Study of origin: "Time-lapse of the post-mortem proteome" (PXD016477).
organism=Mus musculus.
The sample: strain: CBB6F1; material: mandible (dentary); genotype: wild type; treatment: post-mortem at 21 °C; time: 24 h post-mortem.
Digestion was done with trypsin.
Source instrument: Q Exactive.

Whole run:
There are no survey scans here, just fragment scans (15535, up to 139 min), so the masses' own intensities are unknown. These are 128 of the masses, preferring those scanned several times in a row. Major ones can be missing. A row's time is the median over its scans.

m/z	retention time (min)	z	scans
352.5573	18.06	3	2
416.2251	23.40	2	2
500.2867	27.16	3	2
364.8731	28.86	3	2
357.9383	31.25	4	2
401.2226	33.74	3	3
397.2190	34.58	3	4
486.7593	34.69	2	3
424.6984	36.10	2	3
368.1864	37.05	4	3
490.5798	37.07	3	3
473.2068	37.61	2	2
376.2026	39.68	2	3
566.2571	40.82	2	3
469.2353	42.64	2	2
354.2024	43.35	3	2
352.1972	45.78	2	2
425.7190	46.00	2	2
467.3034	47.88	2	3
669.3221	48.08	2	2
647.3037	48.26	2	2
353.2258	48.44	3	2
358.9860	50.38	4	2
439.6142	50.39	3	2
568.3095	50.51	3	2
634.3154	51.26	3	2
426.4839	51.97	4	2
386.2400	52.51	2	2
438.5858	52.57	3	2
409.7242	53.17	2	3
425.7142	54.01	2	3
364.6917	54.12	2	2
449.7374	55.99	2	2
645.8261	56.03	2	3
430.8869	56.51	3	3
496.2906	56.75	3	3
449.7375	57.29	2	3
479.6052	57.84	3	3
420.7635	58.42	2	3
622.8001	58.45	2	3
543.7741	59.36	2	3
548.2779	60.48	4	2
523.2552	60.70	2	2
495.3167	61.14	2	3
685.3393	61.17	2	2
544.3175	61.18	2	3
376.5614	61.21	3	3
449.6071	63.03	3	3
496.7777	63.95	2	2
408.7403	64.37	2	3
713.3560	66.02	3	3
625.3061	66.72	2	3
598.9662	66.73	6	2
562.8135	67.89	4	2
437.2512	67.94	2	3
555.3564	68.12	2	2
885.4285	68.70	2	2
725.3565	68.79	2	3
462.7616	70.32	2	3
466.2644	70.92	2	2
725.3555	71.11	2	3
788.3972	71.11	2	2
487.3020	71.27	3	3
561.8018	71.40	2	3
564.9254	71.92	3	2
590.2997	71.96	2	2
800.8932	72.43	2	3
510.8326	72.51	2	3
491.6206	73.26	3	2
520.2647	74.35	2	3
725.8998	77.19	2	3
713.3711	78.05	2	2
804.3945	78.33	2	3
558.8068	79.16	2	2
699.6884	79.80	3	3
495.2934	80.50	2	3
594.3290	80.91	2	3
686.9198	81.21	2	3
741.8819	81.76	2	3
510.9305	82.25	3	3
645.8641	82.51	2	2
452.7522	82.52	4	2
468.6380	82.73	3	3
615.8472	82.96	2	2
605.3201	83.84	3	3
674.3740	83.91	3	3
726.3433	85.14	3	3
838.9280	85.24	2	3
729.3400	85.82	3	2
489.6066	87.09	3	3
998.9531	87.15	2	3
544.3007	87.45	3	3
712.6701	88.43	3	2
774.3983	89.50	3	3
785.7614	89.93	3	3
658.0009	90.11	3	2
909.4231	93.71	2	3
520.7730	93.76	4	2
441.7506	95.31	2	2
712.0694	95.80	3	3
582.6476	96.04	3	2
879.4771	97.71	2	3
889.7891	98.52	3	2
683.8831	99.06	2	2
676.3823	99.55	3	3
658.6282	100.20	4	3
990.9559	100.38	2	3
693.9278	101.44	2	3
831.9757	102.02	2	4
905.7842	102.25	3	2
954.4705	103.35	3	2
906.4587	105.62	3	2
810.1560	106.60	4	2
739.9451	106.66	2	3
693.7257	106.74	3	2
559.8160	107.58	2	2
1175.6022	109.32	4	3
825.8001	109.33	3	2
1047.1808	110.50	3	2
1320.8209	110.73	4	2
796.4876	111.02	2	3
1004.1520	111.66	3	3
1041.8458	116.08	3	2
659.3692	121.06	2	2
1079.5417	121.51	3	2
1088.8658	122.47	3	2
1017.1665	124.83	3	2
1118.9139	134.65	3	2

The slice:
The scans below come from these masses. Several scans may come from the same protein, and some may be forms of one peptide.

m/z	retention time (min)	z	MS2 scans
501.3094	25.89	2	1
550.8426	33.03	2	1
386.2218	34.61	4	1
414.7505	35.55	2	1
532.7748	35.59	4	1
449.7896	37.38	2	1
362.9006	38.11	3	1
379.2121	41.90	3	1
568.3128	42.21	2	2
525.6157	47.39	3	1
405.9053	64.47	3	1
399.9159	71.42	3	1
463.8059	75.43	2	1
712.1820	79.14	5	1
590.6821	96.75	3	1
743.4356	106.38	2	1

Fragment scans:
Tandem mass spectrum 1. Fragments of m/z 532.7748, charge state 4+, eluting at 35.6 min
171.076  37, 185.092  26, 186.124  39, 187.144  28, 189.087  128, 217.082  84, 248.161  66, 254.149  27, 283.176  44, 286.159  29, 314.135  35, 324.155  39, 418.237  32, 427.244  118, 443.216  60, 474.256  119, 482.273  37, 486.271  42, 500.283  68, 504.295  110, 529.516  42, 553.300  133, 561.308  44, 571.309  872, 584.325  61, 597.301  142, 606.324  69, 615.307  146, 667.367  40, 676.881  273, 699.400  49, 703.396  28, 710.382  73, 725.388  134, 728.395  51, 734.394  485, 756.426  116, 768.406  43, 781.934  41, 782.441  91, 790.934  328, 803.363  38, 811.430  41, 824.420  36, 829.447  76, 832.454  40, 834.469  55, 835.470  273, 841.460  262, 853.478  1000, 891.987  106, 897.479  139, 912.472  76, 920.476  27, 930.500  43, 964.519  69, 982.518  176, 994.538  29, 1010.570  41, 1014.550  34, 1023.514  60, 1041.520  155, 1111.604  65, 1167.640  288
Top candidate: SEETTIDGKGKEPGKPPETK [99%]
Interpreted peaks: 186.124 -> GK internal | 189.087 -> a2 | 217.082 -> b2 | 248.161 -> y2 | 283.176 -> PGK internal | 286.159 -> y5 2+ | 324.155 -> PPE internal | 418.237 -> y8-H2O 2+ | 427.244 -> y8 2+ | 474.256 -> y4 | 553.300 -> y5-H2O | 561.308 -> y16 3+ | 571.309 -> y5 | 584.325 -> y11 2+ | 606.324 -> PGKPPE internal | 676.881 -> y13 2+ | 699.400 -> y6 | 725.388 -> y14-H2O 2+ | 734.394 -> y14 2+ | 756.426 -> y7 | 781.934 -> y15-H2O 2+ | 790.934 -> y15 2+ | 832.454 -> y16-H2O 2+ | 835.470 -> y8-H2O | 841.460 -> y16 2+ | 853.478 -> y8 | 891.987 -> y17 2+ | 964.519 -> y9-H2O | 982.518 -> y9 | 1167.640 -> y11

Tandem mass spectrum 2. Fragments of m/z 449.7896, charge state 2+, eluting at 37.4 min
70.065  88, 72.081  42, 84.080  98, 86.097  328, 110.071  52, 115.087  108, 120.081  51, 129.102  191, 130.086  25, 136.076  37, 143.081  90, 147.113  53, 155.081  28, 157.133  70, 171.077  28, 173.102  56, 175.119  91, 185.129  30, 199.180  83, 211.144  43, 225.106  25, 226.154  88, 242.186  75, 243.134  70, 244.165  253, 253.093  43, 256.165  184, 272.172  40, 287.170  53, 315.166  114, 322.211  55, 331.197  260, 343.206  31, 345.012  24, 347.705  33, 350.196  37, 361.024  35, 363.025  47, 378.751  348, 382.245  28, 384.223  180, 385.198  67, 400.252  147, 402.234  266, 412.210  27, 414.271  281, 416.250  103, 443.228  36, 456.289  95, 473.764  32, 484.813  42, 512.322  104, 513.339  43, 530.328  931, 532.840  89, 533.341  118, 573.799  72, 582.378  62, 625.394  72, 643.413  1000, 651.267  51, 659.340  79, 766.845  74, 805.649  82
Top candidate: AAILKASPK [99%]
Interpreted peaks: 70.065 -> immonium P | 84.080 -> immonium K-NH3 | 86.097 -> immonium L/I | 115.087 -> a2 | 129.102 -> y1-H2O | 130.086 -> y1-NH3 | 143.081 -> b2 | 147.113 -> y1 | 157.133 -> AI-CO internal | 185.129 -> AI internal | 226.154 -> y2-H2O | 242.186 -> LK internal | 244.165 -> y2 | 256.165 -> b3 | 287.170 -> KAS internal | 322.211 -> y6 2+ | 331.197 -> y3 | 378.751 -> y7 2+ | 384.223 -> y4-H2O | 400.252 -> LKAS internal | 402.234 -> y4 | 414.271 -> y8 2+ | 512.322 -> y5-H2O | 530.328 -> y5 | 643.413 -> y6

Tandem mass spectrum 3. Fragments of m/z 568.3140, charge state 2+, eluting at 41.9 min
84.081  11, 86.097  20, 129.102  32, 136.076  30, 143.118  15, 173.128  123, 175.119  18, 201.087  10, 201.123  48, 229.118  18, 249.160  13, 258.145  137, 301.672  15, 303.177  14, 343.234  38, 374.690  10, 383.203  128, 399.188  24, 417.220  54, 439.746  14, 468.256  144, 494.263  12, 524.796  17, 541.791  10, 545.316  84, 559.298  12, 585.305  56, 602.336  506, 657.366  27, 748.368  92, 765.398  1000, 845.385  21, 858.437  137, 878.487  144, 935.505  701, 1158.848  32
Top candidate: SLGLYGKNQR [99%]
Interpreted peaks: 84.081 -> immonium K-NH3 | 86.097 -> immonium L/I | 136.076 -> immonium Y | 173.128 -> a2 | 175.119 -> y1 | 201.123 -> b2 | 258.145 -> b3 | 301.672 -> y5 2+ | 303.177 -> y2 | 374.690 -> y6-NH3 2+ | 383.203 -> y6 2+ | 417.220 -> y3 | 439.746 -> y7 2+ | 468.256 -> y8 2+ | 524.796 -> y9 2+ | 545.316 -> y4 | 585.305 -> y5-NH3 | 602.336 -> y5 | 748.368 -> y6-NH3 | 765.398 -> y6 | 878.487 -> y7 | 935.505 -> y8

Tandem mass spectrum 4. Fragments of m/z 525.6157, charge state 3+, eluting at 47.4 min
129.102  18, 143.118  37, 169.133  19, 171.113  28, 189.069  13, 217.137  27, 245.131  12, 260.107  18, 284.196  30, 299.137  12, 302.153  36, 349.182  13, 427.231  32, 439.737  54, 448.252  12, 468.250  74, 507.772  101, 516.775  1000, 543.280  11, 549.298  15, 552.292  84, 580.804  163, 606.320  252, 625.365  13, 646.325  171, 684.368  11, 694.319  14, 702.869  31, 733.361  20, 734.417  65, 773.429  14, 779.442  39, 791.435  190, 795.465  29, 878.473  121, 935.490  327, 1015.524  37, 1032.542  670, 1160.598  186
Top candidate: AVIMGAPGSGKGTVSSR [99%]
Interpreted peaks: 143.118 -> a2 | 171.113 -> b2 | 189.069 -> MG internal | 217.137 -> IM-CO internal | 245.131 -> IM internal | 260.107 -> MGA internal | 284.196 -> b3 | 299.137 -> PGSG internal | 302.153 -> IMG internal | 349.182 -> y3 | 427.231 -> PGSGK internal | 439.737 -> y9 2+ | 448.252 -> y4 | 468.250 -> y10 2+ | 507.772 -> y11-H2O 2+ | 516.775 -> y11 2+ | 549.298 -> y5 | 552.292 -> y12 2+ | 580.804 -> y13 2+ | 606.320 -> y6 | 646.325 -> y14 2+ | 702.869 -> y15 2+ | 734.417 -> y7 | 773.429 -> y8-H2O | 791.435 -> y8 | 878.473 -> y9 | 935.490 -> y10 | 1015.524 -> y11-NH3 | 1032.542 -> y11 | 1160.598 -> y13

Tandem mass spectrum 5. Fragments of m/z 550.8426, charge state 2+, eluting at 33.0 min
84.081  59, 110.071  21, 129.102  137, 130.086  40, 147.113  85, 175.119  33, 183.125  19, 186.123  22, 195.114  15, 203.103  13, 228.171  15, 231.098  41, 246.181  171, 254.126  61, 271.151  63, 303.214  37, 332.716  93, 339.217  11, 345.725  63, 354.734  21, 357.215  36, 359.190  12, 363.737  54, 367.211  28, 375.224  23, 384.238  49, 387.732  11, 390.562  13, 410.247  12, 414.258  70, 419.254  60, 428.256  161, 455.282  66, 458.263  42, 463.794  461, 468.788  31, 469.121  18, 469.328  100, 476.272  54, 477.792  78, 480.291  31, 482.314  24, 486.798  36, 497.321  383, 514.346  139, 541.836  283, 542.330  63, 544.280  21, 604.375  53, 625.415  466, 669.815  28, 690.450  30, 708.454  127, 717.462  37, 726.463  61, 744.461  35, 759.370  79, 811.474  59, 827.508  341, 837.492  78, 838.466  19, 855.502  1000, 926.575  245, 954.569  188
Top candidate: NRIIKTEVK [99%]
Interpreted peaks: 84.081 -> immonium K-NH3 | 129.102 -> y1-H2O | 130.086 -> y1-NH3 | 147.113 -> y1 | 203.103 -> TE-CO internal | 228.171 -> y2-H2O | 231.098 -> TE internal | 246.181 -> y2 | 254.126 -> b2-NH3 | 271.151 -> b2 | 354.734 -> b6-H2O 2+ | 357.215 -> y3-H2O | 359.190 -> KTE internal | 363.737 -> b6 2+ | 367.211 -> b3-NH3 | 375.224 -> y3 | 384.238 -> b3 | 419.254 -> b7-H2O 2+ | 428.256 -> b7 2+ | 458.263 -> y4-H2O | 468.788 -> b8-H2O 2+ | 469.328 -> a4 | 476.272 -> y4 | 477.792 -> b8 2+ | 480.291 -> b4-NH3 | 497.321 -> b4 | 541.836 -> precursor-H2O 2+ | 542.330 -> precursor-NH3 2+ | 604.375 -> y5 | 625.415 -> b5 | 708.454 -> b6-H2O | 726.463 -> b6 | 827.508 -> a7 | 837.492 -> b7-H2O | 855.502 -> b7 | 926.575 -> a8 | 954.569 -> b8

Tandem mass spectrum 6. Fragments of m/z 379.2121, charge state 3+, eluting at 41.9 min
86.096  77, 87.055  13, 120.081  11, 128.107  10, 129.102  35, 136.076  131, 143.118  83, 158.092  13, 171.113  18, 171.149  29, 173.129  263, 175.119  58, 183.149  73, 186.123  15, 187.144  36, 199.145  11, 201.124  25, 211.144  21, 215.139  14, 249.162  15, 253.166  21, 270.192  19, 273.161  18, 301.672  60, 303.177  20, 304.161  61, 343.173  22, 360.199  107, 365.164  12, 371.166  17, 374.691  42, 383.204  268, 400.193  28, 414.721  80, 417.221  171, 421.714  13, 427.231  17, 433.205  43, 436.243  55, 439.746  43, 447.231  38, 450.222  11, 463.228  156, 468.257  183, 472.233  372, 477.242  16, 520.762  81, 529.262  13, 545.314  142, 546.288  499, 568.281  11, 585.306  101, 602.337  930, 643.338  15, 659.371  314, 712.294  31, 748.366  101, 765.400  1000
The same neutral mass as scan 3, at another charge and at about the same time. The peaks in common include scan 3's y3, y4, y5, y5 2+, y6, y6 2+, y7 2+ and y8 2+.
Top candidate: SLGLYGKNQR [99%]
Interpreted peaks: 86.096 -> immonium L/I | 87.055 -> immonium N | 136.076 -> immonium Y | 143.118 -> LG-CO internal | 158.092 -> y1-NH3 | 171.113 -> LG internal | 173.129 -> a2 | 175.119 -> y1 | 186.123 -> GK internal | 201.124 -> b2 | 273.161 -> y4 2+ | 301.672 -> y5 2+ | 303.177 -> y2 | 374.691 -> y6-NH3 2+ | 383.204 -> y6 2+ | 400.193 -> y3-NH3 | 417.221 -> y3 | 439.746 -> y7 2+ | 463.228 -> YGKN internal | 468.257 -> y8 2+ | 545.314 -> y4 | 585.306 -> y5-NH3 | 602.337 -> y5 | 748.366 -> y6-NH3 | 765.400 -> y6

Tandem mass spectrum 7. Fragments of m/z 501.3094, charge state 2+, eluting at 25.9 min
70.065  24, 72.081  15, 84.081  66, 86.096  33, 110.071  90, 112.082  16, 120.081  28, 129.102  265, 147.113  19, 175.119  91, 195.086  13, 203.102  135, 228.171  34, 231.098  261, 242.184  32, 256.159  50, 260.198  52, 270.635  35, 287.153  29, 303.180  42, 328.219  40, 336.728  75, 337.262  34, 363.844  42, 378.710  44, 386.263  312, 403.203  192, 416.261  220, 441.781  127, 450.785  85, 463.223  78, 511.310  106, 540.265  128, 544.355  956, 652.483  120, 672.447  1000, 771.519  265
Top candidate: TEVKKLQR [99%]
Interpreted peaks: 72.081 -> immonium V | 84.081 -> immonium K-NH3 | 86.096 -> immonium L/I | 175.119 -> y1 | 203.102 -> a2 | 228.171 -> VK internal | 231.098 -> b2 | 242.184 -> KL internal | 303.180 -> y2 | 328.219 -> y5-NH3 2+ | 336.728 -> y5 2+ | 386.263 -> y6 2+ | 416.261 -> y3 | 441.781 -> y7-H2O 2+ | 450.785 -> y7 2+ | 544.355 -> y4 | 672.447 -> y5 | 771.519 -> y6

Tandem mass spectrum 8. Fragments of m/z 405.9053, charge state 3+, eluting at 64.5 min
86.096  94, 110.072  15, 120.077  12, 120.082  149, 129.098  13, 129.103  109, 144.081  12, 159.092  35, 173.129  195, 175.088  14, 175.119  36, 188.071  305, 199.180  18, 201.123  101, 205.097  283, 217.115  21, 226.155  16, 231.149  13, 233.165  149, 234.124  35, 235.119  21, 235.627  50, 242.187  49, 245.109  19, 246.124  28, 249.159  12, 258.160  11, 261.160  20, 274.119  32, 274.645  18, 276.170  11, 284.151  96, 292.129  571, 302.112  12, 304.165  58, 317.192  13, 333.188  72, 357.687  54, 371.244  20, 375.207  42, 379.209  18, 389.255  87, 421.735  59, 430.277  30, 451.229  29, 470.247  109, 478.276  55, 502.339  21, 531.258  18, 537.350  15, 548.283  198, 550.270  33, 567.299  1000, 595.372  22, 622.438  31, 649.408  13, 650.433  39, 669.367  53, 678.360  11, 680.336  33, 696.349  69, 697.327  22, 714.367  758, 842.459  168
Top candidate: FILKFPHSAR [99%]
Interpreted peaks: 86.096 -> immonium L/I | 110.072 -> immonium H | 120.082 -> immonium F | 175.119 -> y1 | 233.165 -> a2 | 235.119 -> PH internal | 235.627 -> y4 2+ | 242.187 -> LK internal | 261.160 -> b2 | 276.170 -> KF internal | 284.151 -> y5 2+ | 333.188 -> y3 | 357.687 -> y6 2+ | 389.255 -> LKF internal | 421.735 -> y7 2+ | 470.247 -> y4 | 478.276 -> y8 2+ | 502.339 -> b4 | 550.270 -> y5-NH3 | 567.299 -> y5 | 649.408 -> b5 | 714.367 -> y6 | 842.459 -> y7

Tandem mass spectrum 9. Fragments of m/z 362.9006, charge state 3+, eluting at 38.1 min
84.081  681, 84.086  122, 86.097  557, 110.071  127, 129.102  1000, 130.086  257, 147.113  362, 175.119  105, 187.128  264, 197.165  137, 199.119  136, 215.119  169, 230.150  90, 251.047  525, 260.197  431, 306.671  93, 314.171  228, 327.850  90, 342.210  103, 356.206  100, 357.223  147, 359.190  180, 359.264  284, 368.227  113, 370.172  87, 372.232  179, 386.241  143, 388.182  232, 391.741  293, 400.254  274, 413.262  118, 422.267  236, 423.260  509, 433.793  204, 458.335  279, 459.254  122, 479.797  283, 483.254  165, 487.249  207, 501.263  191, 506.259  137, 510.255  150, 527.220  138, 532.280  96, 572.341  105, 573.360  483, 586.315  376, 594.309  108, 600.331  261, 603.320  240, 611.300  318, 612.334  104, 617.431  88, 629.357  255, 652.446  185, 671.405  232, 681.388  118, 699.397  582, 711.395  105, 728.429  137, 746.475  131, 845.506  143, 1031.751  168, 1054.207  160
Top candidate: KLGSKDVVIK [99%]
Interpreted peaks: 84.081 -> immonium K-NH3 | 86.097 -> immonium L/I | 129.102 -> y1-H2O | 130.086 -> y1-NH3 | 147.113 -> y1 | 260.197 -> y2 | 306.671 -> b6-NH3 2+ | 314.171 -> DVV internal | 356.206 -> b7-NH3 2+ | 357.223 -> precursor-NH3 3+ | 359.264 -> y3 | 368.227 -> b4-H2O | 386.241 -> b4 | 388.182 -> GSKD internal | 423.260 -> y8 2+ | 458.335 -> y4 | 479.797 -> y9 2+ | 573.360 -> y5 | 612.334 -> b6-NH3 | 629.357 -> b6 | 711.395 -> b7-NH3 | 728.429 -> b7 | 845.506 -> y8

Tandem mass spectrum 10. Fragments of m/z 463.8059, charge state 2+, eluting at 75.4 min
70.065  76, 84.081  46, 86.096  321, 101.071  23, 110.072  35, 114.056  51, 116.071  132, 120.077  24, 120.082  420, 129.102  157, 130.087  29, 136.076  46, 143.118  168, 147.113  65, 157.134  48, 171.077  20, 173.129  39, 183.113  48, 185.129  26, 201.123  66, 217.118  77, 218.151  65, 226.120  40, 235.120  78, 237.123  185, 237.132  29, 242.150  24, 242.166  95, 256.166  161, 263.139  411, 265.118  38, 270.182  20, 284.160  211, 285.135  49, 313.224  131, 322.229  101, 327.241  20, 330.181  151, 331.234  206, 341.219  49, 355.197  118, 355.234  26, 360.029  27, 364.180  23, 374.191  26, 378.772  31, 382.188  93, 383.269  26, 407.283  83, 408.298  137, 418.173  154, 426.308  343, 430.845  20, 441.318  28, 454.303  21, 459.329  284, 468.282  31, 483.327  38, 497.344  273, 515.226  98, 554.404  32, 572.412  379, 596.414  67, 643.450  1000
Top candidate: (+42.01)-AGIAIKLAK [99%]
Interpreted peaks: 84.081 -> immonium K-NH3 | 86.096 -> immonium L/I | 114.056 -> b1 | 129.102 -> y1-H2O | 130.087 -> y1-NH3 | 147.113 -> y1 | 157.134 -> IA-CO internal | 171.077 -> b2 | 185.129 -> IA internal | 201.123 -> y2-NH3 | 218.151 -> y2 | 242.150 -> GIA internal | 256.166 -> a3 | 284.160 -> b3 | 313.224 -> y3-H2O | 322.229 -> y6 2+ | 331.234 -> y3 | 355.197 -> b4 | 355.234 -> b7 2+ | 378.772 -> y7 2+ | 407.283 -> y8 2+ | 426.308 -> IAIK internal | 441.318 -> y4-H2O | 459.329 -> y4 | 468.282 -> b5 | 572.412 -> y5 | 643.450 -> y6

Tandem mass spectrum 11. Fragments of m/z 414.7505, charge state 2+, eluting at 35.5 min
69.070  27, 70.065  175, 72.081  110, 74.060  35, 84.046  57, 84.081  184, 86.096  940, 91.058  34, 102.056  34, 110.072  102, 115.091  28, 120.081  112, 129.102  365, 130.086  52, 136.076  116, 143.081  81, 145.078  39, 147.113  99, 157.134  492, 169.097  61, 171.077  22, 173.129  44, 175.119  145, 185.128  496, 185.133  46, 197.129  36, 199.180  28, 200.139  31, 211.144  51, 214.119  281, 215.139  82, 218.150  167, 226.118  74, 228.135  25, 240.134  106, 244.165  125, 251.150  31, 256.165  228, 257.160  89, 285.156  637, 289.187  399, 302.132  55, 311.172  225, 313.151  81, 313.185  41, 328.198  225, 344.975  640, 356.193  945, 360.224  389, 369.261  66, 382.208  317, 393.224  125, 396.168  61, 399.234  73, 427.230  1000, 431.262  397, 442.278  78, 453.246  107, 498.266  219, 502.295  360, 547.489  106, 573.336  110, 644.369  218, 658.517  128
Top candidate: IAAAAAAAAK [99%]
Interpreted peaks: 84.081 -> immonium K-NH3 | 86.096 -> immonium L/I | 129.102 -> y1-H2O | 130.086 -> y1-NH3 | 147.113 -> y1 | 157.134 -> a2 | 185.128 -> b2 | 200.139 -> y2-H2O | 214.119 -> AAA internal | 218.150 -> y2 | 256.165 -> b3 | 285.156 -> AAAA internal | 289.187 -> y3 | 360.224 -> y4 | 431.262 -> y5 | 502.295 -> y6 | 573.336 -> y7 | 644.369 -> y8

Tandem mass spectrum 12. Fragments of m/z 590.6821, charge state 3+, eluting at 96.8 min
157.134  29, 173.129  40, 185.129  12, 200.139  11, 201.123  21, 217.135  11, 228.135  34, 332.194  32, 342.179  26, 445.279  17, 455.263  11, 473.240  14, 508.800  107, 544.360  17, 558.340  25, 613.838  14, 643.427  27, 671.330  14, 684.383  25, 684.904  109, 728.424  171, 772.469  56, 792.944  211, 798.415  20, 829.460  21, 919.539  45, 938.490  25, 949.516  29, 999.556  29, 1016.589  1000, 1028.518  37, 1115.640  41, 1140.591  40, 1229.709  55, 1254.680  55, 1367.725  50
Top candidate: TVINLNVPFEVIKQR [99%]
Interpreted peaks: 173.129 -> a2 | 200.139 -> IN-CO internal | 201.123 -> b2 | 228.135 -> IN internal | 342.179 -> NLN internal | 455.263 -> INLN internal | 473.240 -> VPFE internal | 508.800 -> y8 2+ | 544.360 -> y4 | 558.340 -> y9 2+ | 643.427 -> y5 | 772.469 -> y6 | 919.539 -> y7 | 999.556 -> y8-NH3 | 1016.589 -> y8 | 1229.709 -> y10

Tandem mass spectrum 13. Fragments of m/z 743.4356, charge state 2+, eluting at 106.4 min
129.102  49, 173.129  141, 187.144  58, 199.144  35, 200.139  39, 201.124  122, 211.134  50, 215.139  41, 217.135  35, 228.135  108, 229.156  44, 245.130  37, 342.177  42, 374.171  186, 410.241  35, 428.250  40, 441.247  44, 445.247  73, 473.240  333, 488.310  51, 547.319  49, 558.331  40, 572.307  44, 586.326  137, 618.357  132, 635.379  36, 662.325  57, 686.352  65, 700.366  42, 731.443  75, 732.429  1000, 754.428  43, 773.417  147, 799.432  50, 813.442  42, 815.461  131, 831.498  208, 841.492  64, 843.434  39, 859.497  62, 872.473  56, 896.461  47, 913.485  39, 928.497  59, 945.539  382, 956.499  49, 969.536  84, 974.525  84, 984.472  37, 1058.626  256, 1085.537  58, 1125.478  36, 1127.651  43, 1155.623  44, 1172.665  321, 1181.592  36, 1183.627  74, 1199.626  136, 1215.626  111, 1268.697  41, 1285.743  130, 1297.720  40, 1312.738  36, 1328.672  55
Compared with scan 12, the neutral mass is about 284.17 Da lighter. Shared peaks include scan 12's b2. Shifted by that mass: scan 12's y6 to 488.310 (y4 here), y7 to 635.379 (y5 here), y8 to 732.429 (y6 here), y10 to 945.539 (y8 here).
Top candidate: TVINLNVPFEVIK [99%]
Interpreted peaks: 129.102 -> y1-H2O | 173.129 -> a2 | 200.139 -> IN-CO internal | 201.124 -> b2 | 217.135 -> PF-CO internal | 228.135 -> IN internal | 245.130 -> PF internal | 342.177 -> NLN internal | 374.171 -> PFE internal | 410.241 -> b4-H2O | 428.250 -> b4 | 441.247 -> NLNV internal | 473.240 -> VPFE internal | 488.310 -> y4 | 586.326 -> PFEVI internal | 635.379 -> y5 | 732.429 -> y6 | 831.498 -> y7 | 945.539 -> y8 | 1058.626 -> y9 | 1172.665 -> y10 | 1285.743 -> y11

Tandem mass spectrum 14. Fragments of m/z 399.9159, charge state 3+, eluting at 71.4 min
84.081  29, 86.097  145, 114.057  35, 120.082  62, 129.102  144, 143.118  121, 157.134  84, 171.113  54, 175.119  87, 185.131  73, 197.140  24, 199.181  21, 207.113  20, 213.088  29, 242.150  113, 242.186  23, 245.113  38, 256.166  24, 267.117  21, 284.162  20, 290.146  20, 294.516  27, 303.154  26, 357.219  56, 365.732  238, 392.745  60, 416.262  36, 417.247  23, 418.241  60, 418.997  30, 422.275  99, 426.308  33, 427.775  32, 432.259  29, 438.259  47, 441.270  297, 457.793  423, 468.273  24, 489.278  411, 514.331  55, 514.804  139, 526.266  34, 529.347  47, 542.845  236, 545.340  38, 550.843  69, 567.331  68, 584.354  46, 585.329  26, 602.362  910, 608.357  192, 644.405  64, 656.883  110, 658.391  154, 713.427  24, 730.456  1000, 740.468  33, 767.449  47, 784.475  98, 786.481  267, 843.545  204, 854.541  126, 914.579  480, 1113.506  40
Against scan 10, this peptide measures about 271.13 Da heavier. Shared peaks include scan 10's b1 and b3. Shifted by that mass: scan 10's y1 to 418.241 (y3 here), y2 to 489.278 (y4 here), y3 to 602.362 (y5 here), y4 to 730.456 (y6 here), y5 to 843.545 (y7 here).
Top candidate: (+42.01)-AGIAIKLAKDR [99%]
Interpreted peaks: 84.081 -> immonium K-NH3 | 86.097 -> immonium L/I | 114.057 -> b1 | 143.118 -> GI-CO internal | 157.134 -> IA-CO internal | 171.113 -> GI internal | 175.119 -> y1 | 185.131 -> IA internal | 242.150 -> GIA internal | 242.186 -> IK internal | 256.166 -> a3 | 284.162 -> b3 | 290.146 -> y2 | 357.219 -> y6-NH3 2+ | 365.732 -> y6 2+ | 418.241 -> y3 | 422.275 -> y7 2+ | 426.308 -> IAIK internal | 457.793 -> y8 2+ | 489.278 -> y4 | 514.331 -> y9 2+ | 542.845 -> y10 2+ | 584.354 -> y5-H2O | 602.362 -> y5 | 713.427 -> y6-NH3 | 730.456 -> y6 | 843.545 -> y7 | 914.579 -> y8

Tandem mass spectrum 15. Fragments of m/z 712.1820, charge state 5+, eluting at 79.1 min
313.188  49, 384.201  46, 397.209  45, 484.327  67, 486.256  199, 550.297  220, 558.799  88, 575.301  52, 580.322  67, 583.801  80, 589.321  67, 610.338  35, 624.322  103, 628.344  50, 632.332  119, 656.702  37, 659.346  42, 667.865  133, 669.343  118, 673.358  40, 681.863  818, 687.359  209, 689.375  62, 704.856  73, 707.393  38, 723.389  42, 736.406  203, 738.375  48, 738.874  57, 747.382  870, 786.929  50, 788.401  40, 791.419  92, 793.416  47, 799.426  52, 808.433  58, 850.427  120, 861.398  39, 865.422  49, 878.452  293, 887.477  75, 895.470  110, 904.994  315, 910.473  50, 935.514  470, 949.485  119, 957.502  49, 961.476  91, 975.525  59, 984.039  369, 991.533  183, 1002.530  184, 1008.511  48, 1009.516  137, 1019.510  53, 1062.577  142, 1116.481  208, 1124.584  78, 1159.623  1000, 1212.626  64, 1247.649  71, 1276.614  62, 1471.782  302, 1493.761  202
Top candidate: FVHGDLKPGQSPVMPPPSLTPSKPALSTTALEEK [90%]
Interpreted peaks: 313.188 -> PSK internal | 384.201 -> b3 | 580.322 -> y11 2+ | 583.801 -> b11 2+ | 589.321 -> y5 | 632.332 -> b12 2+ | 669.343 -> b6 | 673.358 -> b13-NH3 2+ | 681.863 -> b13 2+ | 736.406 -> y14 2+ | 738.375 -> b14-H2O 2+ | 738.874 -> b14-NH3 2+ | 747.382 -> b14 2+ | 786.929 -> y15 2+ | 791.419 -> y7 | 878.452 -> y8 | 935.514 -> y18 2+ | 975.525 -> y19-NH3 2+ | 984.039 -> y19 2+ | 991.533 -> y9 | 1062.577 -> y10 | 1159.623 -> y11 | 1493.761 -> b14

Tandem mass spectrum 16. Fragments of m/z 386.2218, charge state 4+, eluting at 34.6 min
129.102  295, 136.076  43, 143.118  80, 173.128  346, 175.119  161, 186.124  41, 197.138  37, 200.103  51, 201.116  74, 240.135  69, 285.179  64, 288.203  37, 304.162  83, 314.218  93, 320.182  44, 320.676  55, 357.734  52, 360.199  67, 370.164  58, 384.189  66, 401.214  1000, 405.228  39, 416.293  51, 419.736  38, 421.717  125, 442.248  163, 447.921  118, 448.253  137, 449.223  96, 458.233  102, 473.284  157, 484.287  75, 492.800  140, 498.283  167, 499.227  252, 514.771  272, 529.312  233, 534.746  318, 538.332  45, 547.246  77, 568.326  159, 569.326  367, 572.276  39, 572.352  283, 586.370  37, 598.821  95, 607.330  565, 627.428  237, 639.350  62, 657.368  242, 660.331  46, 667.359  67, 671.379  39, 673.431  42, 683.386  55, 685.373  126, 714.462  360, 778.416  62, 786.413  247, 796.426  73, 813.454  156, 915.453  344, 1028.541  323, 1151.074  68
Top candidate: SLKGKLEEQKPER [99%]
Interpreted peaks: 173.128 -> a2 | 175.119 -> y1 | 186.124 -> KG internal | 304.162 -> y2 | 314.218 -> b6 2+ | 320.182 -> y5-H2O 2+ | 320.676 -> y5-NH3 2+ | 384.189 -> y3-NH3 | 401.214 -> y3 | 405.228 -> y10 3+ | 447.921 -> y11 3+ | 448.253 -> y11 3+ isotope | 449.223 -> y7-H2O 2+ | 458.233 -> y7 2+ | 498.283 -> b9-H2O 2+ | 514.771 -> y8 2+ | 529.312 -> y4 | 598.821 -> y10-NH3 2+ | 607.330 -> y10 2+ | 627.428 -> b6 | 639.350 -> y5-H2O | 657.368 -> y5 | 671.379 -> y11 2+ | 786.413 -> y6 | 915.453 -> y7 | 1028.541 -> y8

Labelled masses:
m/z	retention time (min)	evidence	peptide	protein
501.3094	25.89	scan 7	TEVKKLQR	Rpl14
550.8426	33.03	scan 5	NRIIKTEVK	Rpl14
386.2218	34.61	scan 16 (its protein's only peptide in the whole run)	SLKGKLEEQKPER	Tpt1 (rests on one peptide)
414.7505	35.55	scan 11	IAAAAAAAAK	a variant or close relative of Rpl14
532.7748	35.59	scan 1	SEETTIDGKGKEPGKPPETK	Trdn
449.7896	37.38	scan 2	AAILKASPK	Rpl14
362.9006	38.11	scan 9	KLGSKDVVIK	Sucla2
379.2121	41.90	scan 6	SLGLYGKNQR	Gstp2 (or a close relative)
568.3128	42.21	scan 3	SLGLYGKNQR	Gstp2 (or a close relative)
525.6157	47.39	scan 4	AVIMGAPGSGKGTVSSR	Ak3
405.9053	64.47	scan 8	FILKFPHSAR	Rpl14
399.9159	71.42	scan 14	(+42.01)-AGIAIKLAKDR	Capn2
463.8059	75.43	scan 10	(+42.01)-AGIAIKLAK	Capn2
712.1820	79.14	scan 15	FVHGDLKPGQSPVMPPPSLTPSKPALSTTALEEK	Trdn
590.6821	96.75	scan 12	TVINLNVPFEVIKQR	Ak3
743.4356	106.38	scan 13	TVINLNVPFEVIK	Ak3

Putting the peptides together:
- Scans 1 and 15: 2 peptides of Triadin (Trdn, E9Q9K5). These scans cover residues 275-308 and 335-354 of its 693 residues.
- Scans 2, 5, 7, 8 and 11: 5 peptides of Large ribosomal subunit protein eL14 (Rpl14, Q9CR57) or of its close relatives.
- Scans 4, 12 and 13: 3 peptides of GTP:AMP phosphotransferase AK3, mitochondrial (Ak3, Q9WTP7). These scans cover residues 10-26 and 110-124 of its 227 residues.
- Scans 10 and 14: 2 peptides of Calpain-2 catalytic subunit (Capn2, O08529). These scans cover residues 2-12 of its 700 residues.